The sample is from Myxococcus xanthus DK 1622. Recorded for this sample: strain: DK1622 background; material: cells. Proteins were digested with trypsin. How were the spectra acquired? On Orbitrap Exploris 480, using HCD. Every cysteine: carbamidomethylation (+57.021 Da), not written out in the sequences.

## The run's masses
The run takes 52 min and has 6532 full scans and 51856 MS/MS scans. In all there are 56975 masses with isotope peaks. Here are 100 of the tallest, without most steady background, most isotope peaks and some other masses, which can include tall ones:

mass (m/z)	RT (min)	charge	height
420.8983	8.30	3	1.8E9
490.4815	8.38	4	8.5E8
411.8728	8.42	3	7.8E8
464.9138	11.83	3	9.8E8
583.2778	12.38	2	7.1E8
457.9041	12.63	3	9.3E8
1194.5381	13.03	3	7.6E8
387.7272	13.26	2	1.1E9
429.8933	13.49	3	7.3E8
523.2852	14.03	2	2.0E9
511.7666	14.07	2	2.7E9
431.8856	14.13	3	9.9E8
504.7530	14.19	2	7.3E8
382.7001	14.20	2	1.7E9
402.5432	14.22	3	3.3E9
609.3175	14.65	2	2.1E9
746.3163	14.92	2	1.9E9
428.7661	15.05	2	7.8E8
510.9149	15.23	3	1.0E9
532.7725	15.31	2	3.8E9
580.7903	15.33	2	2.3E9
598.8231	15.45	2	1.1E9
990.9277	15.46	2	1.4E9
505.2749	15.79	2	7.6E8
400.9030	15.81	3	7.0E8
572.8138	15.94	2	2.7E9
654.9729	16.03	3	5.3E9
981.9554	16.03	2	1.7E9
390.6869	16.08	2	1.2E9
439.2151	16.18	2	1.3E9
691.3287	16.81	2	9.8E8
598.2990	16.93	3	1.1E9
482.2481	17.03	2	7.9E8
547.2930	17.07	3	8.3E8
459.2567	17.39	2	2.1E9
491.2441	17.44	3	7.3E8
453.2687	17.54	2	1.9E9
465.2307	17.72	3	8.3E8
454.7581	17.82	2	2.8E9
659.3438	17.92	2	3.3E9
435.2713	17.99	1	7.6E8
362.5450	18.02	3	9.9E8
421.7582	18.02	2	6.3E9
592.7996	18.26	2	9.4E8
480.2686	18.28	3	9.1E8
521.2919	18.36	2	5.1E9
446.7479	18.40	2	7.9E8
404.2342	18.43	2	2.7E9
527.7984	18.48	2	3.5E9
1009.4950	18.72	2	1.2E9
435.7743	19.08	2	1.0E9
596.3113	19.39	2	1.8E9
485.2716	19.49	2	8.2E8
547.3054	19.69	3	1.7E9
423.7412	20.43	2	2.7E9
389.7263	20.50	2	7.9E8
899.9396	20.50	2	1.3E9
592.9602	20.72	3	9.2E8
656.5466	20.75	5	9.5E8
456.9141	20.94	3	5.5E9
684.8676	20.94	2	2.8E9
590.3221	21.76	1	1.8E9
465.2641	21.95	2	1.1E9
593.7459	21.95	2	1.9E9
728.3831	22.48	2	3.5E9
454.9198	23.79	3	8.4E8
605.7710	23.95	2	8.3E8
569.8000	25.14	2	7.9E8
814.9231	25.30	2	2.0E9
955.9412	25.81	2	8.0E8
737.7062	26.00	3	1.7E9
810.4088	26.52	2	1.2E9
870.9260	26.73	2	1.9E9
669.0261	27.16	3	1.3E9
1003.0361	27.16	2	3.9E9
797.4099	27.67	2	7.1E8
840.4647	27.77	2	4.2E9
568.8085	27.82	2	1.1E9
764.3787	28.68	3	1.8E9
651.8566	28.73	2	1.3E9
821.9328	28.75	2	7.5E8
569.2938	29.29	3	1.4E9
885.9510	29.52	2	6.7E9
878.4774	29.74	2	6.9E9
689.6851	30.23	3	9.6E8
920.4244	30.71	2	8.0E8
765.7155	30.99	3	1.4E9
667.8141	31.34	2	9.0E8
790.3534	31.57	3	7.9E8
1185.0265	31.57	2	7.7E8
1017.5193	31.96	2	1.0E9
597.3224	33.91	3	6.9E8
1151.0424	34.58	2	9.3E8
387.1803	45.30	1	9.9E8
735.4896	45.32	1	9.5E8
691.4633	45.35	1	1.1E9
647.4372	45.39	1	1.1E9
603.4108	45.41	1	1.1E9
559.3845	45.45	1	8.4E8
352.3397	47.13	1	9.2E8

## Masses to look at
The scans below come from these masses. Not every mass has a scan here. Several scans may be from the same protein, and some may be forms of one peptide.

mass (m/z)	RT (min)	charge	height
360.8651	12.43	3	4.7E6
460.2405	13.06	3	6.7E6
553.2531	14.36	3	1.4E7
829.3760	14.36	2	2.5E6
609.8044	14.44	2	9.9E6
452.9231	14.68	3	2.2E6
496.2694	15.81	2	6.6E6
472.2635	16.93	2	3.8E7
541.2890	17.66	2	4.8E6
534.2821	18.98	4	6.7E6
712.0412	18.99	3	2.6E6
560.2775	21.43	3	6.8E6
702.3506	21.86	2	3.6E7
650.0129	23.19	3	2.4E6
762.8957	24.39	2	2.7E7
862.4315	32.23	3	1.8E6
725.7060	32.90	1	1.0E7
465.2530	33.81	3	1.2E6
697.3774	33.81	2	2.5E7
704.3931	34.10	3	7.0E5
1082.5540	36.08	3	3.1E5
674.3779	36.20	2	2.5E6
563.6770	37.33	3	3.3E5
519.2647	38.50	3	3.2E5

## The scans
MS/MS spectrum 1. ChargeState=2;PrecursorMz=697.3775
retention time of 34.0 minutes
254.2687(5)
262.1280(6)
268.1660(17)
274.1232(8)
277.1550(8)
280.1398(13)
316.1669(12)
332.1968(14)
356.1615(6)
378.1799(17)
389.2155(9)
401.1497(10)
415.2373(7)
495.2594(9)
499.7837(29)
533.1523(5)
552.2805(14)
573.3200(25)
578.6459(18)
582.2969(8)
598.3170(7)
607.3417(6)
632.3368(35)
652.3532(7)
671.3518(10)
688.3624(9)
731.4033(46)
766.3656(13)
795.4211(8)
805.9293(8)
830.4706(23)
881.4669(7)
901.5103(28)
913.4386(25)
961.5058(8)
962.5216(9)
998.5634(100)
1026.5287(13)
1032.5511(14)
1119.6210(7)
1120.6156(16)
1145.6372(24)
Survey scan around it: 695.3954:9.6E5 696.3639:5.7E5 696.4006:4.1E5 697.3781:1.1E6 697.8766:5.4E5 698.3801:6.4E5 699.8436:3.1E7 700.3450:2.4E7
Likeliest peptide: FTFPAVVGLEASR
Probability: 99%
Peak labels:
254.2687(5) "?"
262.1280(6) "?"
268.1660(17) "int PAV"
274.1232(8) "?"
277.1550(8) "?"
280.1398(13) "?"
316.1669(12) "int FPA"
332.1968(14) "?"
356.1615(6) "?"
378.1799(17) "b_3-H2O"
389.2155(9) "?"
401.1497(10) "?"
415.2373(7) "int FPAV"
495.2594(9) "?"
499.7837(29) "y_10++"
533.1523(5) "?"
552.2805(14) "?"
573.3200(25) "y_11++"
578.6459(18) "?"
582.2969(8) "?"
598.3170(7) "?"
607.3417(6) "?"
632.3368(35) "y_6"
652.3532(7) "?"
671.3518(10) "?"
688.3624(9) "?"
731.4033(46) "y_7"
766.3656(13) "?"
795.4211(8) "?"
805.9293(8) "?"
830.4706(23) "y_8"
881.4669(7) "?"
901.5103(28) "y_9"
913.4386(25) "?"
961.5058(8) "?"
962.5216(9) "?"
998.5634(100) "y_10"
1026.5287(13) "?"
1032.5511(14) "?"
1119.6210(7) "?"
1120.6156(16) "?"
1145.6372(24) "y_11"

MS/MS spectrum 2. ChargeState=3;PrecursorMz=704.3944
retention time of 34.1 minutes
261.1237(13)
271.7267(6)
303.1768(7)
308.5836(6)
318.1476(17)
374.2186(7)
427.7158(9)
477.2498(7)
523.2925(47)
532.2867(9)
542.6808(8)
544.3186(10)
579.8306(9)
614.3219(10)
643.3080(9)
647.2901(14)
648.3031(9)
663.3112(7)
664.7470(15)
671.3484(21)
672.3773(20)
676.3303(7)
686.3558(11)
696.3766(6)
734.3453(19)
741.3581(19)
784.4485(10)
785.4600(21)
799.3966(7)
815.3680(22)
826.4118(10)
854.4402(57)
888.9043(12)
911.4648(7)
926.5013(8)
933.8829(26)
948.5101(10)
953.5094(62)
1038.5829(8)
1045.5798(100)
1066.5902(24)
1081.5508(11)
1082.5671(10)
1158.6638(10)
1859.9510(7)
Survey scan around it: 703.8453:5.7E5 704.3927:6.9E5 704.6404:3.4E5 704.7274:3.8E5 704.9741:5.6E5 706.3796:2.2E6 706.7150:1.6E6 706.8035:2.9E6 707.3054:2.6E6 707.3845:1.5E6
Likeliest peptide: TRVDPDGLVLPYLQQLQR
Probability: 99%
Peak labels:
261.1237(13) "int PY"
271.7267(6) "?"
303.1768(7) "y_2"
308.5836(6) "?"
318.1476(17) "?"
374.2186(7) "?"
427.7158(9) "b_8++"
477.2498(7) "b_9++"
523.2925(47) "y_8++"
532.2867(9) "?"
542.6808(8) "?"
544.3186(10) "y_4"
579.8306(9) "y_9++"
614.3219(10) "?"
643.3080(9) "?"
647.2901(14) "?"
648.3031(9) "?"
663.3112(7) "?"
664.7470(15) "?"
671.3484(21) "?"
672.3773(20) "y_5"
676.3303(7) "?"
686.3558(11) "?"
696.3766(6) "?"
734.3453(19) "?"
741.3581(19) "b_7"
784.4485(10) "?"
785.4600(21) "y_6"
799.3966(7) "?"
815.3680(22) "?"
826.4118(10) "?"
854.4402(57) "b_8"
888.9043(12) "?"
911.4648(7) "?"
926.5013(8) "?"
933.8829(26) "?"
948.5101(10) "y_7"
953.5094(62) "b_9"
1038.5829(8) "?"
1045.5798(100) "y_8"
1066.5902(24) "b_10"
1081.5508(11) "?"
1082.5671(10) "?"
1158.6638(10) "y_9"
1859.9510(7) "?"

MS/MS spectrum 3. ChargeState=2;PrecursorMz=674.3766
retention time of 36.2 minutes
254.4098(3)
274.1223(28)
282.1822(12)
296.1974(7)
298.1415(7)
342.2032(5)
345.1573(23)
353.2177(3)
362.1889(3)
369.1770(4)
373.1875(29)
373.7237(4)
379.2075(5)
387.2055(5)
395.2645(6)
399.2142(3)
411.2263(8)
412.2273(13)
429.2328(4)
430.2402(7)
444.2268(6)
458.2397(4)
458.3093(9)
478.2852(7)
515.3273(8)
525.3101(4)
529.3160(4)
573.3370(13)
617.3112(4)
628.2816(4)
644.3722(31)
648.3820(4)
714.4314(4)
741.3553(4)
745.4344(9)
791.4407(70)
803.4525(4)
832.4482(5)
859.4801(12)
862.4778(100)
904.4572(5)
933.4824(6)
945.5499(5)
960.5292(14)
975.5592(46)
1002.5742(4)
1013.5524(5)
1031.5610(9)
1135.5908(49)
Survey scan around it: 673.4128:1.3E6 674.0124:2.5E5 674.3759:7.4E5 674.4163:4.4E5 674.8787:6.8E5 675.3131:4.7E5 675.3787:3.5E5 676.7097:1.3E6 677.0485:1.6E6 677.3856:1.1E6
Likeliest peptide: VLCLAFADLVAR
Probability: 99%
Peak labels:
254.4098(3) "?"
274.1223(28) "int LC"
282.1822(12) "?"
296.1974(7) "?"
298.1415(7) "?"
342.2032(5) "?"
345.1573(23) "int CLA"
353.2177(3) "?"
362.1889(3) "?"
369.1770(4) "?"
373.1875(29) "b_3"
373.7237(4) "?"
379.2075(5) "?"
387.2055(5) "int LCL"
395.2645(6) "?"
399.2142(3) "?"
411.2263(8) "?"
412.2273(13) "?"
429.2328(4) "?"
430.2402(7) "?"
444.2268(6) "?"
458.2397(4) "int LCLA"
458.3093(9) "y_4"
478.2852(7) "?"
515.3273(8) "?"
525.3101(4) "?"
529.3160(4) "?"
573.3370(13) "y_5"
617.3112(4) "?"
628.2816(4) "?"
644.3722(31) "y_6"
648.3820(4) "?"
714.4314(4) "?"
741.3553(4) "?"
745.4344(9) "?"
791.4407(70) "y_7"
803.4525(4) "?"
832.4482(5) "?"
859.4801(12) "?"
862.4778(100) "y_8"
904.4572(5) "?"
933.4824(6) "?"
945.5499(5) "?"
960.5292(14) "?"
975.5592(46) "y_9"
1002.5742(4) "?"
1013.5524(5) "?"
1031.5610(9) "?"
1135.5908(49) "y_10"

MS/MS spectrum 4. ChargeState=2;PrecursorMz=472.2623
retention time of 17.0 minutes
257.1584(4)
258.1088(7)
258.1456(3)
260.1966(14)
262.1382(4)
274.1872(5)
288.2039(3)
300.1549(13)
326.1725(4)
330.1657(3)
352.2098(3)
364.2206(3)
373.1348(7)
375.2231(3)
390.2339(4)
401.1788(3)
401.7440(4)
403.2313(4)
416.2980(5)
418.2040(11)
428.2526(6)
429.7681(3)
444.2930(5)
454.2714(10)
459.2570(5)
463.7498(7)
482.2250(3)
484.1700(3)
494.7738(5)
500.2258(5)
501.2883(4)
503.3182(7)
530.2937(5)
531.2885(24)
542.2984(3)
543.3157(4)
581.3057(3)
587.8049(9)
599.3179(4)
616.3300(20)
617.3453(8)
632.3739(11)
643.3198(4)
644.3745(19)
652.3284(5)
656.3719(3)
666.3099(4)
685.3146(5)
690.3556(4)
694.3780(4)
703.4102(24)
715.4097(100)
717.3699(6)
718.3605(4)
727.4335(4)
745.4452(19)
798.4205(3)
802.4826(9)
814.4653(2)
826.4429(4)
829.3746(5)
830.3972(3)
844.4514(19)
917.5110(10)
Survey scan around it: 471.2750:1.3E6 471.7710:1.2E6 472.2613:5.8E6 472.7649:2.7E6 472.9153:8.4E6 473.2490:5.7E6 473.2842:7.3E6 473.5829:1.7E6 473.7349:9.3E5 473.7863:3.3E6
Likeliest peptide: VEALLNER
Probability: 99%
Peak labels:
257.1584(4) "?"
258.1088(7) "?"
258.1456(3) "?"
260.1966(14) "?"
262.1382(4) "?"
274.1872(5) "?"
288.2039(3) "?"
300.1549(13) "b_3"
326.1725(4) "?"
330.1657(3) "?"
352.2098(3) "?"
364.2206(3) "?"
373.1348(7) "?"
375.2231(3) "?"
390.2339(4) "?"
401.1788(3) "y_3-NH3"
401.7440(4) "?"
403.2313(4) "?"
416.2980(5) "?"
418.2040(11) "y_3"
428.2526(6) "?"
429.7681(3) "?"
444.2930(5) "?"
454.2714(10) "?"
459.2570(5) "?"
463.7498(7) "precursor-NH3++"
482.2250(3) "?"
484.1700(3) "?"
494.7738(5) "?"
500.2258(5) "?"
501.2883(4) "?"
503.3182(7) "?"
530.2937(5) "?"
531.2885(24) "y_4"
542.2984(3) "?"
543.3157(4) "?"
581.3057(3) "?"
587.8049(9) "?"
599.3179(4) "?"
616.3300(20) "?"
617.3453(8) "?"
632.3739(11) "?"
643.3198(4) "?"
644.3745(19) "y_5"
652.3284(5) "?"
656.3719(3) "?"
666.3099(4) "?"
685.3146(5) "?"
690.3556(4) "?"
694.3780(4) "?"
703.4102(24) "?"
715.4097(100) "y_6"
717.3699(6) "?"
718.3605(4) "?"
727.4335(4) "?"
745.4452(19) "?"
798.4205(3) "?"
802.4826(9) "?"
814.4653(2) "?"
826.4429(4) "y_7-H2O"
829.3746(5) "?"
830.3972(3) "?"
844.4514(19) "y_7"
917.5110(10) "?"
Looks chimeric with: LEDAADVATDKLR, 3+, precursor 472.92. Ions: y_2 288.2039, y_3 416.2980, y_5 632.3739, y_6 703.4102, y_7 802.4826, y_8 917.5110

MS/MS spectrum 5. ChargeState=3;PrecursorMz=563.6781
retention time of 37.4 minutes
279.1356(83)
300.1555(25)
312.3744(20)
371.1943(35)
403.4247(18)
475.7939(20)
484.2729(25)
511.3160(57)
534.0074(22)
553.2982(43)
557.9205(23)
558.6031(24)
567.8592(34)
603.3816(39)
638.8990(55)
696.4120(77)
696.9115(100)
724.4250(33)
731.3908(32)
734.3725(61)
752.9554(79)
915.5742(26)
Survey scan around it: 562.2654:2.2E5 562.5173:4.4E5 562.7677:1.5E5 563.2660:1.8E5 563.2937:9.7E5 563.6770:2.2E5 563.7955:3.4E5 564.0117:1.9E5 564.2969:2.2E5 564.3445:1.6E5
Likeliest peptide: ALLDAALALLPAGARPR
Probability: 99%
Peak labels:
279.1356(83) "?"
300.1555(25) "int LDA"
312.3744(20) "?"
371.1943(35) "int LDAA"
403.4247(18) "?"
475.7939(20) "y_9++"
484.2729(25) "b_5"
511.3160(57) "y_10++"
534.0074(22) "?"
553.2982(43) "?"
557.9205(23) "?"
558.6031(24) "?"
567.8592(34) "y_11++"
603.3816(39) "y_12++"
638.8990(55) "y_13++"
696.4120(77) "y_14++"
696.9115(100) "y_14++ isotope"
724.4250(33) "y_7"
731.3908(32) "?"
734.3725(61) "?"
752.9554(79) "y_15++"
915.5742(26) "?"

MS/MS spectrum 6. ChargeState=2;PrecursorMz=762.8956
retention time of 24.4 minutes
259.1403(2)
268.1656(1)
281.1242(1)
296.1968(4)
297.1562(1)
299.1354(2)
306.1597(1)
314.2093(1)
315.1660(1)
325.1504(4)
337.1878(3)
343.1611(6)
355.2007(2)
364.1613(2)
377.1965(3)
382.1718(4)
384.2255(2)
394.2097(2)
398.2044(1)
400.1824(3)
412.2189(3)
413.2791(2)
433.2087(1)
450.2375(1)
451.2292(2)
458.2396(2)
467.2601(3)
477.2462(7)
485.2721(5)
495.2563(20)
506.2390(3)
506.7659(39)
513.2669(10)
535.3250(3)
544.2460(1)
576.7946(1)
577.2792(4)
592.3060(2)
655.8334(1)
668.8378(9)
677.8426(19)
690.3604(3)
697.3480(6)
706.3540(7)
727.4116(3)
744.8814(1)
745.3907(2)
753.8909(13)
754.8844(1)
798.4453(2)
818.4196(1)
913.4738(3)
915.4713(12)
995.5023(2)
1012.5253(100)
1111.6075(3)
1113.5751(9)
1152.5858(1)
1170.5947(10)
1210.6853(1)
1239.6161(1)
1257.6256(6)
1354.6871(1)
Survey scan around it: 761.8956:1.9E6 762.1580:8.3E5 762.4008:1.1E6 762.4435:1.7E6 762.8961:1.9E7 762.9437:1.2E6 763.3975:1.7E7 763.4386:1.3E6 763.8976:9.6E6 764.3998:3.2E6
Likeliest peptide: LGPSGTPPQLAEAMR
Probability: 99%
Peak labels:
259.1403(2) "?"
268.1656(1) "b_3"
281.1242(1) "?"
296.1968(4) "?"
297.1562(1) "?"
299.1354(2) "int GPSG"
306.1597(1) "y_2"
314.2093(1) "?"
315.1660(1) "?"
325.1504(4) "?"
337.1878(3) "b_4-H2O"
343.1611(6) "int PSGT"
355.2007(2) "b_4"
364.1613(2) "?"
377.1965(3) "y_3"
382.1718(4) "?"
384.2255(2) "a_5"
394.2097(2) "b_5-H2O"
398.2044(1) "?"
400.1824(3) "?"
412.2189(3) "b_5"
413.2791(2) "?"
433.2087(1) "?"
450.2375(1) "?"
451.2292(2) "?"
458.2396(2) "y_8++"
467.2601(3) "?"
477.2462(7) "?"
485.2721(5) "a_6"
495.2563(20) "b_6-H2O"
506.2390(3) "y_4"
506.7659(39) "y_9++"
513.2669(10) "b_6"
535.3250(3) "?"
544.2460(1) "?"
576.7946(1) "y_11-H2O++"
577.2792(4) "y_5"
592.3060(2) "b_7-H2O"
655.8334(1) "?"
668.8378(9) "y_13-H2O++"
677.8426(19) "y_13++"
690.3604(3) "y_6"
697.3480(6) "y_14-H2O++"
706.3540(7) "y_14++"
727.4116(3) "?"
744.8814(1) "?"
745.3907(2) "?"
753.8909(13) "precursor-H2O++"
754.8844(1) "?"
798.4453(2) "?"
818.4196(1) "y_7"
913.4738(3) "?"
915.4713(12) "y_8"
995.5023(2) "y_9-NH3"
1012.5253(100) "y_9"
1111.6075(3) "?"
1113.5751(9) "y_10"
1152.5858(1) "y_11-H2O"
1170.5947(10) "y_11"
1210.6853(1) "?"
1239.6161(1) "y_12-H2O"
1257.6256(6) "y_12"
1354.6871(1) "y_13"
Looks chimeric with: LTVVVVDAPANAQVK, 2+, precursor 762.44. Ions: b_3 314.2093, b_4 413.2791, y_7 727.4116, y_8 798.4453, y_9 913.4738, y_11 1111.6075, y_12 1210.6853

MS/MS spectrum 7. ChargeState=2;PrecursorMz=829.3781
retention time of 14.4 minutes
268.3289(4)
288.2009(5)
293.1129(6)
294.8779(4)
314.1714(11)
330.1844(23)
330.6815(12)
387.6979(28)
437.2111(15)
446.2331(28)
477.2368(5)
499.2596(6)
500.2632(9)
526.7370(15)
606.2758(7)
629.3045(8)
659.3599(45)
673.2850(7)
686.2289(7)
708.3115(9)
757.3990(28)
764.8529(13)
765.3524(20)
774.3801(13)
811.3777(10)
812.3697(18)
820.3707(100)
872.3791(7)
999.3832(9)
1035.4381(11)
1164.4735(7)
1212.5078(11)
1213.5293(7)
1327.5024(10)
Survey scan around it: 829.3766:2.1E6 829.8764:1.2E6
Likeliest peptide: ELAYEYDDGRPSSR
Probability: 99%
Peak labels:
268.3289(4) "?"
288.2009(5) "?"
293.1129(6) "int YE"
294.8779(4) "?"
314.1714(11) "b_3"
330.1844(23) "?"
330.6815(12) "?"
387.6979(28) "y_7++"
437.2111(15) "?"
446.2331(28) "y_4"
477.2368(5) "b_4"
499.2596(6) "?"
500.2632(9) "?"
526.7370(15) "y_9++"
606.2758(7) "b_5"
629.3045(8) "?"
659.3599(45) "y_6"
673.2850(7) "?"
686.2289(7) "?"
708.3115(9) "y_12++"
757.3990(28) "?"
764.8529(13) "y_13++"
765.3524(20) "y_13++ isotope"
774.3801(13) "y_7"
811.3777(10) "?"
812.3697(18) "?"
820.3707(100) "precursor-H2O++"
872.3791(7) "y_8-NH3"
999.3832(9) "b_8"
1035.4381(11) "y_9-NH3"
1164.4735(7) "y_10-NH3"
1212.5078(11) "b_10"
1213.5293(7) "?"
1327.5024(10) "?"

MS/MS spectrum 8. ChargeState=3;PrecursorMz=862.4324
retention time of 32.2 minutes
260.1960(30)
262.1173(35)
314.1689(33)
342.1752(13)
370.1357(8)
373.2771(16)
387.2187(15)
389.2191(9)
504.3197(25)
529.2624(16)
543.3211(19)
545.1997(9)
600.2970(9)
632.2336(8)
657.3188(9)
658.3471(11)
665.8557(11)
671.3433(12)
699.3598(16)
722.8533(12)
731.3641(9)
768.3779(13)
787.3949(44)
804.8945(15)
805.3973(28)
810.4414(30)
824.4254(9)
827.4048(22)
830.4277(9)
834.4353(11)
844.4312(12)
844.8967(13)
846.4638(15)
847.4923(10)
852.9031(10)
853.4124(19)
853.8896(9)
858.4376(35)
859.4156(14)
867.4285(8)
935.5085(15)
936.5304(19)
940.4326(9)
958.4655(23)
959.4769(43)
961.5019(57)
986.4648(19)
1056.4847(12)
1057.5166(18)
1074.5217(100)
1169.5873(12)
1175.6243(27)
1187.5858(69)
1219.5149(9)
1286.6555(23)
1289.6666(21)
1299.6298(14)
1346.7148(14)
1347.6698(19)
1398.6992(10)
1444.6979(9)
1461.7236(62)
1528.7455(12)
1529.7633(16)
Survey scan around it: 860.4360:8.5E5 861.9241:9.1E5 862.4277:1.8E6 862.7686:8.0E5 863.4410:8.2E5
Likeliest peptide: ELAVASGAAGMVGGQVLDTAEDRPSAL
Probability: 98%
Peak labels:
260.1960(30) "?"
262.1173(35) "?"
314.1689(33) "b_3"
342.1752(13) "int VGGQ"
370.1357(8) "?"
373.2771(16) "?"
387.2187(15) "y_4"
389.2191(9) "?"
504.3197(25) "?"
529.2624(16) "?"
543.3211(19) "y_5"
545.1997(9) "?"
600.2970(9) "?"
632.2336(8) "?"
657.3188(9) "?"
658.3471(11) "y_6"
665.8557(11) "?"
671.3433(12) "?"
699.3598(16) "b_8"
722.8533(12) "?"
731.3641(9) "?"
768.3779(13) "?"
787.3949(44) "y_7"
804.8945(15) "?"
805.3973(28) "y_16-H2O++"
810.4414(30) "?"
824.4254(9) "?"
827.4048(22) "?"
830.4277(9) "?"
834.4353(11) "?"
844.4312(12) "?"
844.8967(13) "?"
846.4638(15) "?"
847.4923(10) "?"
852.9031(10) "?"
853.4124(19) "?"
853.8896(9) "?"
858.4376(35) "y_8"
859.4156(14) "?"
867.4285(8) "?"
935.5085(15) "?"
936.5304(19) "?"
940.4326(9) "?"
958.4655(23) "b_11"
959.4769(43) "y_9"
961.5019(57) "?"
986.4648(19) "?"
1056.4847(12) "y_10-H2O"
1057.5166(18) "b_12"
1074.5217(100) "y_10"
1169.5873(12) "y_11-H2O"
1175.6243(27) "?"
1187.5858(69) "y_11"
1219.5149(9) "?"
1286.6555(23) "y_12"
1289.6666(21) "?"
1299.6298(14) "b_15"
1346.7148(14) "?"
1347.6698(19) "?"
1398.6992(10) "b_16"
1444.6979(9) "?"
1461.7236(62) "?"
1528.7455(12) "y_15"
1529.7633(16) "?"

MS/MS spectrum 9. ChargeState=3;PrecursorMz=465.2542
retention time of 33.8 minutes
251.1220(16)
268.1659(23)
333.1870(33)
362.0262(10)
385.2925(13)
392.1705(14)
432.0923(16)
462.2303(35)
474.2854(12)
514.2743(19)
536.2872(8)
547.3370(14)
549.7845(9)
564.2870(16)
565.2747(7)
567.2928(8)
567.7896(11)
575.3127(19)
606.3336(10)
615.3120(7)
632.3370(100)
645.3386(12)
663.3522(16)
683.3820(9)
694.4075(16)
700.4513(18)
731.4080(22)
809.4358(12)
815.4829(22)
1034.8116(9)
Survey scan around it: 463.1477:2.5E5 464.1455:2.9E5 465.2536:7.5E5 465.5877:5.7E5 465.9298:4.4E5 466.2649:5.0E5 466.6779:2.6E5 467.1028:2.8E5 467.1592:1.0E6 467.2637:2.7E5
Likeliest peptide: FTFPAVVGLEASR
Probability: 99%
Peak labels:
251.1220(16) "?"
268.1659(23) "int PAV"
333.1870(33) "y_3"
362.0262(10) "?"
385.2925(13) "?"
392.1705(14) "?"
432.0923(16) "?"
462.2303(35) "y_4"
474.2854(12) "?"
514.2743(19) "?"
536.2872(8) "a_5"
547.3370(14) "?"
549.7845(9) "?"
564.2870(16) "b_5"
565.2747(7) "?"
567.2928(8) "?"
567.7896(11) "?"
575.3127(19) "y_5"
606.3336(10) "?"
615.3120(7) "y_6-NH3"
632.3370(100) "y_6"
645.3386(12) "b_6-H2O"
663.3522(16) "b_6"
683.3820(9) "?"
694.4075(16) "?"
700.4513(18) "?"
731.4080(22) "y_7"
809.4358(12) "?"
815.4829(22) "?"
1034.8116(9) "?"

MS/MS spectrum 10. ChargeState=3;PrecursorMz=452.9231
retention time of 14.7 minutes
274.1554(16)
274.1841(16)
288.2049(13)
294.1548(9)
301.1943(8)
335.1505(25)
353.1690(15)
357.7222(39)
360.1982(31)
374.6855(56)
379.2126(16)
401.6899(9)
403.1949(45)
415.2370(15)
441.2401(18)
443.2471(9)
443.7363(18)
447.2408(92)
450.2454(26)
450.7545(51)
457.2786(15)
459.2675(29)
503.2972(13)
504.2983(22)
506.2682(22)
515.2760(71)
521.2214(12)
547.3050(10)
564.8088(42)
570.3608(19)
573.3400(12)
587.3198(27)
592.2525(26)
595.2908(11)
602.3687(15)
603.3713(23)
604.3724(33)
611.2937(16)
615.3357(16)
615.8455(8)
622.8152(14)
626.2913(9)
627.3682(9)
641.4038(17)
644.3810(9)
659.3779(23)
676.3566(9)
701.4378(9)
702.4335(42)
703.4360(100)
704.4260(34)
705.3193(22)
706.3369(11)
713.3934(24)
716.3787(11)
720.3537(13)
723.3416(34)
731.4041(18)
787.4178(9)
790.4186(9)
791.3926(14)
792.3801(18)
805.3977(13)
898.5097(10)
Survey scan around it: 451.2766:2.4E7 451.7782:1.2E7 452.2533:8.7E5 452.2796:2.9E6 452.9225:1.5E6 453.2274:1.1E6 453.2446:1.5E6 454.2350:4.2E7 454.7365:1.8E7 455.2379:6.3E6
Likeliest peptide: KLSAGIAEQVQGR
Probability: 95%
Peak labels:
274.1554(16) "?"
274.1841(16) "?"
288.2049(13) "?"
294.1548(9) "?"
301.1943(8) "?"
335.1505(25) "?"
353.1690(15) "?"
357.7222(39) "?"
360.1982(31) "y_3"
374.6855(56) "?"
379.2126(16) "?"
401.6899(9) "?"
403.1949(45) "?"
415.2370(15) "?"
441.2401(18) "b_9-NH3++"
443.2471(9) "?"
443.7363(18) "?"
447.2408(92) "precursor-NH3+++"
450.2454(26) "?"
450.7545(51) "y_8++"
457.2786(15) "b_5"
459.2675(29) "y_4"
503.2972(13) "?"
504.2983(22) "?"
506.2682(22) "y_10-NH3++"
515.2760(71) "?"
521.2214(12) "?"
547.3050(10) "?"
564.8088(42) "?"
570.3608(19) "b_6"
573.3400(12) "?"
587.3198(27) "y_5"
592.2525(26) "?"
595.2908(11) "?"
602.3687(15) "?"
603.3713(23) "?"
604.3724(33) "?"
611.2937(16) "?"
615.3357(16) "?"
615.8455(8) "?"
622.8152(14) "?"
626.2913(9) "?"
627.3682(9) "?"
641.4038(17) "b_7"
644.3810(9) "?"
659.3779(23) "?"
676.3566(9) "?"
701.4378(9) "?"
702.4335(42) "?"
703.4360(100) "?"
704.4260(34) "?"
705.3193(22) "?"
706.3369(11) "?"
713.3934(24) "?"
716.3787(11) "y_6"
720.3537(13) "?"
723.3416(34) "?"
731.4041(18) "?"
787.4178(9) "y_7"
790.4186(9) "?"
791.3926(14) "?"
792.3801(18) "?"
805.3977(13) "?"
898.5097(10) "b_9"

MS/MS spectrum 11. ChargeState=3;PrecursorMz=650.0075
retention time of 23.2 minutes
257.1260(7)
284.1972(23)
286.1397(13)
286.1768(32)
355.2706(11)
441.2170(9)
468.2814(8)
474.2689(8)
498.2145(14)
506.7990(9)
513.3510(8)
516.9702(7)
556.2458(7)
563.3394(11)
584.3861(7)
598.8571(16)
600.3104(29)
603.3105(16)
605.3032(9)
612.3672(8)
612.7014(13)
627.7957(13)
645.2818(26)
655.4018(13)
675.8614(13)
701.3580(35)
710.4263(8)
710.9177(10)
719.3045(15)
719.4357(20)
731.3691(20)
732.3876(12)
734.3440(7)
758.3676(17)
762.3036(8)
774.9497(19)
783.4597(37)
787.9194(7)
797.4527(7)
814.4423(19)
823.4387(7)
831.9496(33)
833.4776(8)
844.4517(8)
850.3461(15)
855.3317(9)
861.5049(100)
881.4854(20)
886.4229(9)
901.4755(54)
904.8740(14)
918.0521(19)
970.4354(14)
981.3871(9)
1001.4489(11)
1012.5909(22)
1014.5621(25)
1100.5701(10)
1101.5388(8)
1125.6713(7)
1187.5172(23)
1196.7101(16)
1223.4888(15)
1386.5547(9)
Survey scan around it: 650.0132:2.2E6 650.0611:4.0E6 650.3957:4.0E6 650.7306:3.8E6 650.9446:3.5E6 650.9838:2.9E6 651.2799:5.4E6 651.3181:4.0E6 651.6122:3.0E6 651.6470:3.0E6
Likeliest peptide: GEVAQLHIQQLQEEAVR
Probability: 90%
Peak labels:
257.1260(7) "?"
284.1972(23) "?"
286.1397(13) "b_3"
286.1768(32) "?"
355.2706(11) "?"
441.2170(9) "?"
468.2814(8) "?"
474.2689(8) "y_4"
498.2145(14) "?"
506.7990(9) "?"
513.3510(8) "?"
516.9702(7) "?"
556.2458(7) "?"
563.3394(11) "?"
584.3861(7) "?"
598.8571(16) "?"
600.3104(29) "?"
603.3105(16) "y_5"
605.3032(9) "?"
612.3672(8) "?"
612.7014(13) "?"
627.7957(13) "?"
645.2818(26) "?"
655.4018(13) "?"
675.8614(13) "y_11++"
701.3580(35) "?"
710.4263(8) "?"
710.9177(10) "?"
719.3045(15) "?"
719.4357(20) "?"
731.3691(20) "y_6"
732.3876(12) "?"
734.3440(7) "?"
758.3676(17) "?"
762.3036(8) "?"
774.9497(19) "?"
783.4597(37) "?"
787.9194(7) "y_13-NH3++"
797.4527(7) "?"
814.4423(19) "?"
823.4387(7) "y_14-NH3++"
831.9496(33) "y_14++"
833.4776(8) "?"
844.4517(8) "y_7"
850.3461(15) "?"
855.3317(9) "?"
861.5049(100) "?"
881.4854(20) "y_15++"
886.4229(9) "?"
901.4755(54) "?"
904.8740(14) "?"
918.0521(19) "?"
970.4354(14) "?"
981.3871(9) "?"
1001.4489(11) "?"
1012.5909(22) "?"
1014.5621(25) "?"
1100.5701(10) "y_9"
1101.5388(8) "?"
1125.6713(7) "?"
1187.5172(23) "?"
1196.7101(16) "?"
1223.4888(15) "?"
1386.5547(9) "?"
Looks chimeric with: AAVDAHYGGQMMYDYMK, 3+, precursor 650.94. Ions: y_3 441.2170, y_4 556.2458, y_5 719.3045, y_6 850.3461, b_10 970.4354, y_7 981.3871, y_10 1223.4888, y_11 1386.5547

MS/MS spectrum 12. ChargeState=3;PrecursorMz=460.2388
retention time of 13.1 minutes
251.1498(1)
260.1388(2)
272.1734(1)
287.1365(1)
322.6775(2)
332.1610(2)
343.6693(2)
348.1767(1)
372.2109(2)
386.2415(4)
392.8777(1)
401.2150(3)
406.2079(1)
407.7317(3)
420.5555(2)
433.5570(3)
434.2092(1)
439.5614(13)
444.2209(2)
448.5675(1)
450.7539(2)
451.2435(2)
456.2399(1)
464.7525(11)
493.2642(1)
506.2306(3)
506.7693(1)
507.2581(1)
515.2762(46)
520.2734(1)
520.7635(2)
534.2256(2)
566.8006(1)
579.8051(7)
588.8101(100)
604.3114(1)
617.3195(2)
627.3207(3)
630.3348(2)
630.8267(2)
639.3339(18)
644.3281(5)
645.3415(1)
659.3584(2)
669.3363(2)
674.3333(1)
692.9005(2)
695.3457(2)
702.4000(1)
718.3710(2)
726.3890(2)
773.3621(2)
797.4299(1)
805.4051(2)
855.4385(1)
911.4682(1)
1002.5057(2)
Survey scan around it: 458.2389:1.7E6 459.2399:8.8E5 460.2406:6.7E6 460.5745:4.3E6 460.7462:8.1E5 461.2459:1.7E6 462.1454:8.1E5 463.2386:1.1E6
Likeliest peptide: TTFTNAVSRPER
Probability: 99%
Peak labels:
251.1498(1) "?"
260.1388(2) "?"
272.1734(1) "?"
287.1365(1) "y_2-NH3"
322.6775(2) "y_5++"
332.1610(2) "b_3-H2O"
343.6693(2) "?"
348.1767(1) "?"
372.2109(2) "y_6++"
386.2415(4) "?"
392.8777(1) "y_10+++"
401.2150(3) "y_3"
406.2079(1) "?"
407.7317(3) "y_7++"
420.5555(2) "?"
433.5570(3) "?"
434.2092(1) "?"
439.5614(13) "?"
444.2209(2) "?"
448.5675(1) "?"
450.7539(2) "?"
451.2435(2) "?"
456.2399(1) "y_8-NH3++"
464.7525(11) "y_8++"
493.2642(1) "?"
506.2306(3) "?"
506.7693(1) "?"
507.2581(1) "?"
515.2762(46) "y_9++"
520.2734(1) "?"
520.7635(2) "?"
534.2256(2) "?"
566.8006(1) "?"
579.8051(7) "y_10-H2O++"
588.8101(100) "y_10++"
604.3114(1) "?"
617.3195(2) "?"
627.3207(3) "y_5-NH3"
630.3348(2) "y_11-H2O++"
630.8267(2) "y_11-NH3++"
639.3339(18) "y_11++"
644.3281(5) "?"
645.3415(1) "?"
659.3584(2) "?"
669.3363(2) "?"
674.3333(1) "?"
692.9005(2) "?"
695.3457(2) "?"
702.4000(1) "?"
718.3710(2) "?"
726.3890(2) "y_6-NH3"
773.3621(2) "?"
797.4299(1) "y_7-NH3"
805.4051(2) "?"
855.4385(1) "?"
911.4682(1) "y_8-NH3"
1002.5057(2) "?"

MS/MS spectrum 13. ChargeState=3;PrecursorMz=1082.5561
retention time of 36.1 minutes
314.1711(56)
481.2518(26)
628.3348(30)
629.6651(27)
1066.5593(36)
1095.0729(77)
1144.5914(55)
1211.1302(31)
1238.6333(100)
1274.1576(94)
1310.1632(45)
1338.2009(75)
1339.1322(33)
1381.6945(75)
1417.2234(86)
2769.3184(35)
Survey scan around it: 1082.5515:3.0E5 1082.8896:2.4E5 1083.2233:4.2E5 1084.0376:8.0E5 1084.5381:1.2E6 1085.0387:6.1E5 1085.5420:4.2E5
Likeliest peptide: ELAVASGAAGMVGGQVLDTAEDRPSALDYLIR
Probability: 90%
Peak labels:
314.1711(56) "b_3"
481.2518(26) "?"
628.3348(30) "b_7"
629.6651(27) "?"
1066.5593(36) "y_19++"
1095.0729(77) "y_20++"
1144.5914(55) "y_21++"
1211.1302(31) "?"
1238.6333(100) "y_23++"
1274.1576(94) "y_24++"
1310.1632(45) "?"
1338.2009(75) "y_26++"
1339.1322(33) "?"
1381.6945(75) "y_27++"
1417.2234(86) "y_28++"
2769.3184(35) "?"

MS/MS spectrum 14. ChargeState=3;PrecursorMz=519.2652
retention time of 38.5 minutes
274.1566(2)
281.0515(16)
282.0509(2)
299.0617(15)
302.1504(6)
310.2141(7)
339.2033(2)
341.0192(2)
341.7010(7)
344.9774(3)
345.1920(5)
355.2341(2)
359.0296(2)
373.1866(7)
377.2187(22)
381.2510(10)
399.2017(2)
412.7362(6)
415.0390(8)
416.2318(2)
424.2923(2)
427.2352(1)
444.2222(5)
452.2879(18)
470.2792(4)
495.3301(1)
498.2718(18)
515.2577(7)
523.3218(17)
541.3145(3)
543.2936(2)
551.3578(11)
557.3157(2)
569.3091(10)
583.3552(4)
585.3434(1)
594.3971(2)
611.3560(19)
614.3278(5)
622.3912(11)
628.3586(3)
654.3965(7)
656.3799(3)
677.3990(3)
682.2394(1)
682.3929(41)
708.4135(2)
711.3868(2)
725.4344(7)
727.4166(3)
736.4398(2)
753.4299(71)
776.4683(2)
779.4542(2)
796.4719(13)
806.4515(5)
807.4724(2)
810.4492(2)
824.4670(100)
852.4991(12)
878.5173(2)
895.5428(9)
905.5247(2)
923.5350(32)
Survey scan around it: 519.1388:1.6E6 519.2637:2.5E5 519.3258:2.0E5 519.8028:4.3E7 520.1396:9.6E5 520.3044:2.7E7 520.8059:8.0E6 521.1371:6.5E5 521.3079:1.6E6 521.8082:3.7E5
Likeliest peptide: M(+15.99)NVEIEAALDKLGH
Probability: 35%
Peak labels:
274.1566(2) "?"
281.0515(16) "?"
282.0509(2) "?"
299.0617(15) "?"
302.1504(6) "?"
310.2141(7) "?"
339.2033(2) "?"
341.0192(2) "?"
341.7010(7) "y_6++"
344.9774(3) "?"
345.1920(5) "?"
355.2341(2) "?"
359.0296(2) "?"
373.1866(7) "?"
377.2187(22) "y_7++"
381.2510(10) "?"
399.2017(2) "?"
412.7362(6) "y_8++"
415.0390(8) "?"
416.2318(2) "?"
424.2923(2) "?"
427.2352(1) "?"
444.2222(5) "?"
452.2879(18) "?"
470.2792(4) "?"
495.3301(1) "?"
498.2718(18) "?"
515.2577(7) "?"
523.3218(17) "?"
541.3145(3) "?"
543.2936(2) "?"
551.3578(11) "?"
557.3157(2) "?"
569.3091(10) "y_5"
583.3552(4) "?"
585.3434(1) "?"
594.3971(2) "?"
611.3560(19) "?"
614.3278(5) "?"
622.3912(11) "?"
628.3586(3) "?"
654.3965(7) "?"
656.3799(3) "?"
677.3990(3) "?"
682.2394(1) "?"
682.3929(41) "y_6"
708.4135(2) "?"
711.3868(2) "?"
725.4344(7) "?"
727.4166(3) "?"
736.4398(2) "?"
753.4299(71) "y_7"
776.4683(2) "?"
779.4542(2) "?"
796.4719(13) "?"
806.4515(5) "y_8-H2O"
807.4724(2) "?"
810.4492(2) "?"
824.4670(100) "y_8"
852.4991(12) "?"
878.5173(2) "?"
895.5428(9) "?"
905.5247(2) "?"
923.5350(32) "?"

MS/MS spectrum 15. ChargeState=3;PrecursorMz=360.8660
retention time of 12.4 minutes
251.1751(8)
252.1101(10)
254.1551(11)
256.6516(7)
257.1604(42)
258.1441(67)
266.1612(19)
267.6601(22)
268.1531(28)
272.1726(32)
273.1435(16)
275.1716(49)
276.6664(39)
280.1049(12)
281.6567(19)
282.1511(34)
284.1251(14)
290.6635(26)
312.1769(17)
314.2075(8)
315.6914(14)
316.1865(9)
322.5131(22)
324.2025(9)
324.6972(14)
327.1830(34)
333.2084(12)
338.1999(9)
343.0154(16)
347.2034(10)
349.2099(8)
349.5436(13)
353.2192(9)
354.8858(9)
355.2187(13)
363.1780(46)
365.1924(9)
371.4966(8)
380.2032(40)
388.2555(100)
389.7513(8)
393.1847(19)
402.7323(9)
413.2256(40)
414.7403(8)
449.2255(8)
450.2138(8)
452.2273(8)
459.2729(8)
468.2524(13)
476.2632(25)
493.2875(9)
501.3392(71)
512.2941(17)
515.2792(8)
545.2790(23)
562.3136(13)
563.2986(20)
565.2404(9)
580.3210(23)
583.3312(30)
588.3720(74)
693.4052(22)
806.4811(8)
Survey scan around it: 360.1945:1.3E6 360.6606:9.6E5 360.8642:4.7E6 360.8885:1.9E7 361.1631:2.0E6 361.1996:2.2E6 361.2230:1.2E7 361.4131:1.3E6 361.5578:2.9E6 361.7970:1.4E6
Likeliest peptide: TPDAIAVTHR
Probability: 90%
Peak labels:
251.1751(8) "?"
252.1101(10) "?"
254.1551(11) "?"
256.6516(7) "y_4++"
257.1604(42) "?"
258.1441(67) "?"
266.1612(19) "?"
267.6601(22) "?"
268.1531(28) "?"
272.1726(32) "?"
273.1435(16) "?"
275.1716(49) "?"
276.6664(39) "?"
280.1049(12) "?"
281.6567(19) "?"
282.1511(34) "?"
284.1251(14) "?"
290.6635(26) "?"
312.1769(17) "y_2"
314.2075(8) "?"
315.6914(14) "?"
316.1865(9) "?"
322.5131(22) "?"
324.2025(9) "?"
324.6972(14) "?"
327.1830(34) "y_9+++"
333.2084(12) "?"
338.1999(9) "?"
343.0154(16) "?"
347.2034(10) "?"
349.2099(8) "?"
349.5436(13) "?"
353.2192(9) "?"
354.8858(9) "?"
355.2187(13) "?"
363.1780(46) "?"
365.1924(9) "?"
371.4966(8) "?"
380.2032(40) "?"
388.2555(100) "?"
389.7513(8) "?"
393.1847(19) "?"
402.7323(9) "?"
413.2256(40) "y_3"
414.7403(8) "?"
449.2255(8) "?"
450.2138(8) "?"
452.2273(8) "?"
459.2729(8) "?"
468.2524(13) "?"
476.2632(25) "?"
493.2875(9) "?"
501.3392(71) "?"
512.2941(17) "y_4"
515.2792(8) "?"
545.2790(23) "?"
562.3136(13) "?"
563.2986(20) "?"
565.2404(9) "?"
580.3210(23) "?"
583.3312(30) "y_5"
588.3720(74) "?"
693.4052(22) "?"
806.4811(8) "?"
Looks chimeric with: KHNLSLLQK, 3+, precursor 360.89. Ions: b_2 266.1612, y_2 275.1716, b_3 380.2032, y_3 388.2555, b_4 493.2875, y_4 501.3392, b_5 580.3210, y_5 588.3720, b_6 693.4052

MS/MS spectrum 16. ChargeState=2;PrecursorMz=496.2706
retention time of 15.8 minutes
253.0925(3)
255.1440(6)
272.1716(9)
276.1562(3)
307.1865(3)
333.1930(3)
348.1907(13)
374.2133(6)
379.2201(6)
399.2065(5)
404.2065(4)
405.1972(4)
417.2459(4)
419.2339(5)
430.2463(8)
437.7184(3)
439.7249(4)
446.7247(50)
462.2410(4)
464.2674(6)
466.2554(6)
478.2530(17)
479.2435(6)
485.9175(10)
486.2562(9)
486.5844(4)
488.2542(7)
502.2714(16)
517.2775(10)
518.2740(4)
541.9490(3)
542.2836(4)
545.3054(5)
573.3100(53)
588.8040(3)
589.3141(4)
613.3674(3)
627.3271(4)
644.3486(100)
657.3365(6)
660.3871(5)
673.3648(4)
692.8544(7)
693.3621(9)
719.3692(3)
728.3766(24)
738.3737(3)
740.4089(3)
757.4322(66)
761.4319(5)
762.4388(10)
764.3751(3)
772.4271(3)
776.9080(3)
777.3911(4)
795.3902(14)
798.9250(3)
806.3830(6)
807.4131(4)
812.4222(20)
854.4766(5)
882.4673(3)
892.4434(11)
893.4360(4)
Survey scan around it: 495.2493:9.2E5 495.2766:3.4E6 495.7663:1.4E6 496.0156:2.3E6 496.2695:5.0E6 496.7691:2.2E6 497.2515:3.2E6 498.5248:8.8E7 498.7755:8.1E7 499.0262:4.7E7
Likeliest peptide: SFLAAQQAR
Probability: 99%
Peak labels:
253.0925(3) "?"
255.1440(6) "?"
272.1716(9) "?"
276.1562(3) "?"
307.1865(3) "?"
333.1930(3) "?"
348.1907(13) "b_3"
374.2133(6) "y_3"
379.2201(6) "y_7++"
399.2065(5) "?"
404.2065(4) "?"
405.1972(4) "?"
417.2459(4) "?"
419.2339(5) "b_4"
430.2463(8) "?"
437.7184(3) "?"
439.7249(4) "?"
446.7247(50) "?"
462.2410(4) "?"
464.2674(6) "?"
466.2554(6) "?"
478.2530(17) "?"
479.2435(6) "?"
485.9175(10) "?"
486.2562(9) "?"
486.5844(4) "?"
488.2542(7) "?"
502.2714(16) "y_4"
517.2775(10) "?"
518.2740(4) "?"
541.9490(3) "?"
542.2836(4) "?"
545.3054(5) "?"
573.3100(53) "y_5"
588.8040(3) "?"
589.3141(4) "?"
613.3674(3) "?"
627.3271(4) "y_6-NH3"
644.3486(100) "y_6"
657.3365(6) "?"
660.3871(5) "?"
673.3648(4) "?"
692.8544(7) "?"
693.3621(9) "?"
719.3692(3) "?"
728.3766(24) "b_7-H2O"
738.3737(3) "?"
740.4089(3) "y_7-NH3"
757.4322(66) "y_7"
761.4319(5) "?"
762.4388(10) "?"
764.3751(3) "?"
772.4271(3) "?"
776.9080(3) "?"
777.3911(4) "?"
795.3902(14) "?"
798.9250(3) "?"
806.3830(6) "?"
807.4131(4) "?"
812.4222(20) "?"
854.4766(5) "?"
882.4673(3) "?"
892.4434(11) "?"
893.4360(4) "?"

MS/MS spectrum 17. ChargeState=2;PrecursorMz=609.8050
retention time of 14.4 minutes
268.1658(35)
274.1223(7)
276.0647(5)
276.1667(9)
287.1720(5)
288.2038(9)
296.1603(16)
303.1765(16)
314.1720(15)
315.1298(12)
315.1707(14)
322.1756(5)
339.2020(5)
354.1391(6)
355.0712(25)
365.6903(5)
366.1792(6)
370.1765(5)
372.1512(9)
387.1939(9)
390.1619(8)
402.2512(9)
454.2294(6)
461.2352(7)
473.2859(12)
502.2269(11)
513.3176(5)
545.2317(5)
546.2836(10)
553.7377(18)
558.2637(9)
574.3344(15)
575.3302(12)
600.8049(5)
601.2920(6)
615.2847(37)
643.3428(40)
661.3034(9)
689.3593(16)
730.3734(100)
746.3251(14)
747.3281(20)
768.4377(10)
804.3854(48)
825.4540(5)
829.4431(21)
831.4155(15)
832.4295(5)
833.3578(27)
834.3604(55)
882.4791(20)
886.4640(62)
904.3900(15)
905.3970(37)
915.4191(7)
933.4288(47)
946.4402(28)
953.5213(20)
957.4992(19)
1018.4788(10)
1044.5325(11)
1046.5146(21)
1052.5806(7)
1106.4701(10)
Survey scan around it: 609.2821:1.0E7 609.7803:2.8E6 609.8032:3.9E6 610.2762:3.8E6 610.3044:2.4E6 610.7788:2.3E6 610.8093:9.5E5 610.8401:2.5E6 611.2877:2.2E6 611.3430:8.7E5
Likeliest peptide: SSSAGVSPEEIR
Probability: 90%
Peak labels:
268.1658(35) "?"
274.1223(7) "?"
276.0647(5) "?"
276.1667(9) "?"
287.1720(5) "?"
288.2038(9) "y_2"
296.1603(16) "?"
303.1765(16) "?"
314.1720(15) "?"
315.1298(12) "b_4-H2O"
315.1707(14) "?"
322.1756(5) "?"
339.2020(5) "?"
354.1391(6) "?"
355.0712(25) "?"
365.6903(5) "y_6++"
366.1792(6) "?"
370.1765(5) "?"
372.1512(9) "b_5-H2O"
387.1939(9) "?"
390.1619(8) "b_5"
402.2512(9) "?"
454.2294(6) "?"
461.2352(7) "?"
473.2859(12) "?"
502.2269(11) "?"
513.3176(5) "?"
545.2317(5) "?"
546.2836(10) "y_4"
553.7377(18) "?"
558.2637(9) "?"
574.3344(15) "?"
575.3302(12) "?"
600.8049(5) "?"
601.2920(6) "precursor-NH3++"
615.2847(37) "?"
643.3428(40) "y_5"
661.3034(9) "?"
689.3593(16) "?"
730.3734(100) "y_6"
746.3251(14) "?"
747.3281(20) "?"
768.4377(10) "?"
804.3854(48) "?"
825.4540(5) "?"
829.4431(21) "y_7"
831.4155(15) "?"
832.4295(5) "?"
833.3578(27) "?"
834.3604(55) "?"
882.4791(20) "?"
886.4640(62) "y_8"
904.3900(15) "?"
905.3970(37) "?"
915.4191(7) "?"
933.4288(47) "?"
946.4402(28) "?"
953.5213(20) "?"
957.4992(19) "y_9"
1018.4788(10) "?"
1044.5325(11) "y_10"
1046.5146(21) "?"
1052.5806(7) "?"
1106.4701(10) "?"
Looks chimeric with: EALASMGGNPDR, 2+, precursor 609.28. Ions: b_3 314.1720, y_5 558.2637, y_6 615.2847, y_7 746.3251, y_8 833.3578, y_9 904.3900

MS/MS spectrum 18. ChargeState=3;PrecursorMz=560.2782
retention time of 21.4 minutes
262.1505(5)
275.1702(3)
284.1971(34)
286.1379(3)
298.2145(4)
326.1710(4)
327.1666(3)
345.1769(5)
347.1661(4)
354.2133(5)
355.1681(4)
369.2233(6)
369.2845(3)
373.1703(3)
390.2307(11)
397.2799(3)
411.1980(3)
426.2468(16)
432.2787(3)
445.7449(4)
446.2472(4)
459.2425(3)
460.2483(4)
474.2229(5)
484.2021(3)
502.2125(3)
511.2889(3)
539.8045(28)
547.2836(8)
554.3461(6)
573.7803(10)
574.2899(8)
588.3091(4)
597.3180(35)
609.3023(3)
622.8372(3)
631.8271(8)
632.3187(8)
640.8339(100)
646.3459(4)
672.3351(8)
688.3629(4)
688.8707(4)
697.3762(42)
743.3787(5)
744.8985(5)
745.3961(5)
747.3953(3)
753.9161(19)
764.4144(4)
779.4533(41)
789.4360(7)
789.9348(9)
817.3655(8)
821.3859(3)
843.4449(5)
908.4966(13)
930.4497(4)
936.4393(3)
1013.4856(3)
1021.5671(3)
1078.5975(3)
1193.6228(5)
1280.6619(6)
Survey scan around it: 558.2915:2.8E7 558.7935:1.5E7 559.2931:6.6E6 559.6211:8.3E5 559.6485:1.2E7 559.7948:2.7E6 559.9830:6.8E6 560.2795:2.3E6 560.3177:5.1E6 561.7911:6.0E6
Likeliest peptide: AGGAYLPLDPDHPAER
Probability: 60%
Peak labels:
262.1505(5) "?"
275.1702(3) "?"
284.1971(34) "?"
286.1379(3) "?"
298.2145(4) "?"
326.1710(4) "?"
327.1666(3) "?"
345.1769(5) "?"
347.1661(4) "?"
354.2133(5) "?"
355.1681(4) "?"
369.2233(6) "?"
369.2845(3) "?"
373.1703(3) "?"
390.2307(11) "?"
397.2799(3) "?"
411.1980(3) "y_7++"
426.2468(16) "?"
432.2787(3) "?"
445.7449(4) "?"
446.2472(4) "?"
459.2425(3) "?"
460.2483(4) "?"
474.2229(5) "?"
484.2021(3) "?"
502.2125(3) "?"
511.2889(3) "?"
539.8045(28) "?"
547.2836(8) "?"
554.3461(6) "?"
573.7803(10) "y_10++"
574.2899(8) "?"
588.3091(4) "?"
597.3180(35) "?"
609.3023(3) "y_5"
622.8372(3) "?"
631.8271(8) "?"
632.3187(8) "?"
640.8339(100) "?"
646.3459(4) "?"
672.3351(8) "?"
688.3629(4) "?"
688.8707(4) "?"
697.3762(42) "?"
743.3787(5) "?"
744.8985(5) "?"
745.3961(5) "?"
747.3953(3) "?"
753.9161(19) "?"
764.4144(4) "?"
779.4533(41) "?"
789.4360(7) "?"
789.9348(9) "?"
817.3655(8) "?"
821.3859(3) "y_7"
843.4449(5) "?"
908.4966(13) "?"
930.4497(4) "?"
936.4393(3) "?"
1013.4856(3) "?"
1021.5671(3) "?"
1078.5975(3) "?"
1193.6228(5) "?"
1280.6619(6) "?"

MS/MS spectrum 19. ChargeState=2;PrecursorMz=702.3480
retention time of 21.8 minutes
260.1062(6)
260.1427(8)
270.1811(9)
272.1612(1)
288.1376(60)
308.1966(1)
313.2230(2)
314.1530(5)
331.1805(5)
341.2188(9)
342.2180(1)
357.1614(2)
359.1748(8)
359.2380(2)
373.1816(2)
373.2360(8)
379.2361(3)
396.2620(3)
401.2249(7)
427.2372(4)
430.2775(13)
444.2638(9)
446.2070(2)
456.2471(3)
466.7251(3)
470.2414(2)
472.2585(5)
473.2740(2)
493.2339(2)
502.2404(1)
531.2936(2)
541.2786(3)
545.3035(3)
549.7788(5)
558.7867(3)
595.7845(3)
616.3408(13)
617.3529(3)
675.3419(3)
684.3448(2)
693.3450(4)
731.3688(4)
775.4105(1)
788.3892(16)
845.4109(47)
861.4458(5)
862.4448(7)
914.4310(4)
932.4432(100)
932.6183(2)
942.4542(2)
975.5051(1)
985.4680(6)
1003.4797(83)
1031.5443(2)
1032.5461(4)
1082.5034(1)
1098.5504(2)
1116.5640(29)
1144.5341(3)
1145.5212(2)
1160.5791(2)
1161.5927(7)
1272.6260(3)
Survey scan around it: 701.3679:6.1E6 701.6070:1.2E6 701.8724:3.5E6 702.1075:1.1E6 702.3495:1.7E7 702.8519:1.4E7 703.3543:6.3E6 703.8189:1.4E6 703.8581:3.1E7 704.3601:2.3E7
Likeliest peptide: MGVLASGGDADALAR
Probability: 99%
Peak labels:
260.1062(6) "?"
260.1427(8) "a_3"
270.1811(9) "int GVL"
272.1612(1) "int LAS"
288.1376(60) "b_3"
308.1966(1) "?"
313.2230(2) "?"
314.1530(5) "?"
331.1805(5) "?"
341.2188(9) "int GVLA"
342.2180(1) "?"
357.1614(2) "?"
359.1748(8) "?"
359.2380(2) "y_3"
373.1816(2) "?"
373.2360(8) "?"
379.2361(3) "?"
396.2620(3) "?"
401.2249(7) "b_4"
427.2372(4) "?"
430.2775(13) "y_4"
444.2638(9) "a_5"
446.2070(2) "?"
456.2471(3) "?"
466.7251(3) "y_10++"
470.2414(2) "?"
472.2585(5) "b_5"
473.2740(2) "?"
493.2339(2) "y_11-H2O++"
502.2404(1) "y_11++"
531.2936(2) "?"
541.2786(3) "b_6-H2O"
545.3035(3) "y_5"
549.7788(5) "y_12-H2O++"
558.7867(3) "y_12++"
595.7845(3) "?"
616.3408(13) "y_6"
617.3529(3) "?"
675.3419(3) "?"
684.3448(2) "?"
693.3450(4) "precursor-H2O++"
731.3688(4) "y_7"
775.4105(1) "?"
788.3892(16) "y_8"
845.4109(47) "y_9"
861.4458(5) "?"
862.4448(7) "?"
914.4310(4) "y_10-H2O"
932.4432(100) "y_10"
932.6183(2) "?"
942.4542(2) "?"
975.5051(1) "?"
985.4680(6) "y_11-H2O"
1003.4797(83) "y_11"
1031.5443(2) "?"
1032.5461(4) "?"
1082.5034(1) "?"
1098.5504(2) "y_12-H2O"
1116.5640(29) "y_12"
1144.5341(3) "?"
1145.5212(2) "?"
1160.5791(2) "?"
1161.5927(7) "?"
1272.6260(3) "?"

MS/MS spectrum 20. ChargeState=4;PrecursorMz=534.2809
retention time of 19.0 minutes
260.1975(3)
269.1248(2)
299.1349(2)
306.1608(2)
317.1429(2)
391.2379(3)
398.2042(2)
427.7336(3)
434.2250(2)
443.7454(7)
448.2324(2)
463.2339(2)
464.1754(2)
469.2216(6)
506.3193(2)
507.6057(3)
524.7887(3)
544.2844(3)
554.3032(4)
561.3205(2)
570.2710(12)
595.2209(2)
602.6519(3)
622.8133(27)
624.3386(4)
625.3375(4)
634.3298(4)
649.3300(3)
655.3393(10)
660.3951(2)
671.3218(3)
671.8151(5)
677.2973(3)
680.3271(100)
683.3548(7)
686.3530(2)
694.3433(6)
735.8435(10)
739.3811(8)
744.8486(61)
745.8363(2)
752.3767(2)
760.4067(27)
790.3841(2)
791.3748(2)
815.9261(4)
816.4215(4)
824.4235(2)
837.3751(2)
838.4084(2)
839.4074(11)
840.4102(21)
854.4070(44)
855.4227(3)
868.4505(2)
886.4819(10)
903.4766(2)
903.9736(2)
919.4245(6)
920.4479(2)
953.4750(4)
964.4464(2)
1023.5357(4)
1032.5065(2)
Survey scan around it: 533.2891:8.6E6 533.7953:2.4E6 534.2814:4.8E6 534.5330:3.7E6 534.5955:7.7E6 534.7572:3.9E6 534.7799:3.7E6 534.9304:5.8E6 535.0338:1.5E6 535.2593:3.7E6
Likeliest peptide: AVSAGTQPGDKVHPEVLAAMR
Probability: 99%
Peak labels:
260.1975(3) "?"
269.1248(2) "?"
299.1349(2) "?"
306.1608(2) "y_2"
317.1429(2) "?"
391.2379(3) "?"
398.2042(2) "?"
427.7336(3) "?"
434.2250(2) "?"
443.7454(7) "y_8++"
448.2324(2) "y_4"
463.2339(2) "?"
464.1754(2) "?"
469.2216(6) "?"
506.3193(2) "?"
507.6057(3) "?"
524.7887(3) "?"
544.2844(3) "y_5-NH3"
554.3032(4) "?"
561.3205(2) "y_5"
570.2710(12) "?"
595.2209(2) "?"
602.6519(3) "y_17+++"
622.8133(27) "?"
624.3386(4) "?"
625.3375(4) "?"
634.3298(4) "?"
649.3300(3) "?"
655.3393(10) "y_19+++"
660.3951(2) "y_6"
671.3218(3) "?"
671.8151(5) "?"
677.2973(3) "?"
680.3271(100) "?"
683.3548(7) "?"
686.3530(2) "?"
694.3433(6) "b_8-H2O"
735.8435(10) "?"
739.3811(8) "?"
744.8486(61) "?"
745.8363(2) "?"
752.3767(2) "?"
760.4067(27) "y_14++"
790.3841(2) "?"
791.3748(2) "?"
815.9261(4) "y_15-NH3++"
816.4215(4) "y_15-NH3++ isotope"
824.4235(2) "y_15++"
837.3751(2) "?"
838.4084(2) "?"
839.4074(11) "?"
840.4102(21) "?"
854.4070(44) "?"
855.4227(3) "?"
868.4505(2) "?"
886.4819(10) "y_8"
903.4766(2) "y_17++"
903.9736(2) "y_17++ isotope"
919.4245(6) "?"
920.4479(2) "?"
953.4750(4) "?"
964.4464(2) "?"
1023.5357(4) "y_9"
1032.5065(2) "?"
Looks chimeric with: DVDNAYMIK, 2+, precursor 534.76. Ions: y_2 260.1975, y_3 391.2379, y_4 554.3032, y_5 625.3375, y_6 739.3811, y_7 854.4070, y_8 953.4750

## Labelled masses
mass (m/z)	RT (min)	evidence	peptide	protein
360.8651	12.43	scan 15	TPDAIAVTHR	Non-ribosomal peptide synthase (Q1D3L0)
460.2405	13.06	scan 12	TTFTNAVSRPER	Uncharacterized protein (Q1DB86)
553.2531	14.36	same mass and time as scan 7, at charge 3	ELAYEYDDGRPSSR	PH domain-containing protein (Q1CX30)
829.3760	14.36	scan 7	ELAYEYDDGRPSSR	PH domain-containing protein (Q1CX30)
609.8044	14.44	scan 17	SSSAGVSPEEIR	PH domain-containing protein (Q1CX30)
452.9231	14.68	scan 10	KLSAGIAEQVQGR	Polyprenyl synthase family protein (Q1D658)
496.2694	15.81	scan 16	SFLAAQQAR	crtE
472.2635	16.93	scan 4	VEALLNER	crtE
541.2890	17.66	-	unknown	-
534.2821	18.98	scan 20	AVSAGTQPGDKVHPEVLAAMR	Arsenate reductase (Q1DET0)
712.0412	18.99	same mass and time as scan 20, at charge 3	AVSAGTQPGDKVHPEVLAAMR	Arsenate reductase (Q1DET0)
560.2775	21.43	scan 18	AGGAYLPLDPDHPAER (uncertain)	Non-ribosomal peptide synthase (Q1D3L0), if the peptide is right
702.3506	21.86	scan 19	MGVLASGGDADALAR	crtE
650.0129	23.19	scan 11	GEVAQLHIQQLQEEAVR	Uncharacterized protein (Q1DB86)
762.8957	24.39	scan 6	LGPSGTPPQLAEAMR	crtE
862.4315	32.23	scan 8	ELAVASGAAGMVGGQVLDTAEDRPSAL	crtE
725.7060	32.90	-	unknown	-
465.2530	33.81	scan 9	FTFPAVVGLEASR	crtE
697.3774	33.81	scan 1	FTFPAVVGLEASR	crtE
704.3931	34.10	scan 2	TRVDPDGLVLPYLQQLQR	Non-ribosomal peptide synthase (Q1D3L0)
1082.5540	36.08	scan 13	ELAVASGAAGMVGGQVLDTAEDRPSALDYLIR	crtE
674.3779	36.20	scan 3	VLCLAFADLVAR	crtE
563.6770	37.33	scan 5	ALLDAALALLPAGARPR	Non-ribosomal peptide synthase (Q1D3L0)
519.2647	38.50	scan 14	M(+15.99)NVEIEAALDKLGH (only a guess)	Polyprenyl synthase family protein (Q1D658), if the peptide is right

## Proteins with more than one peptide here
- Scans 1, 3, 4, 6, 8, 9, 13, 16 and 19: 8 peptides of Geranylgeranyl diphosphate synthase (crtE, Q1D3G3). These scans cover residues 8-24, 28-42, 55-66, 147-178, 194-208 and 249-261 of its 297 residues.
- Scans 2, 5 and 15: 3 peptides of Non-ribosomal peptide synthase (MXAN_4595, Q1D3L0). These scans cover residues 303-320, 476-485 and 572-588 of its 1095 residues. Scan 18 may belong here too.
- Scans 7 and 17: 2 peptides of PH domain-containing protein (MXAN_6930, Q1CX30). These scans cover residues 14-25 and 235-248 of its 494 residues.
- Scans 11 and 12: 2 peptides of Uncharacterized protein (MXAN_1841, Q1DB86). These scans cover residues 41-57 and 97-108 of its 287 residues.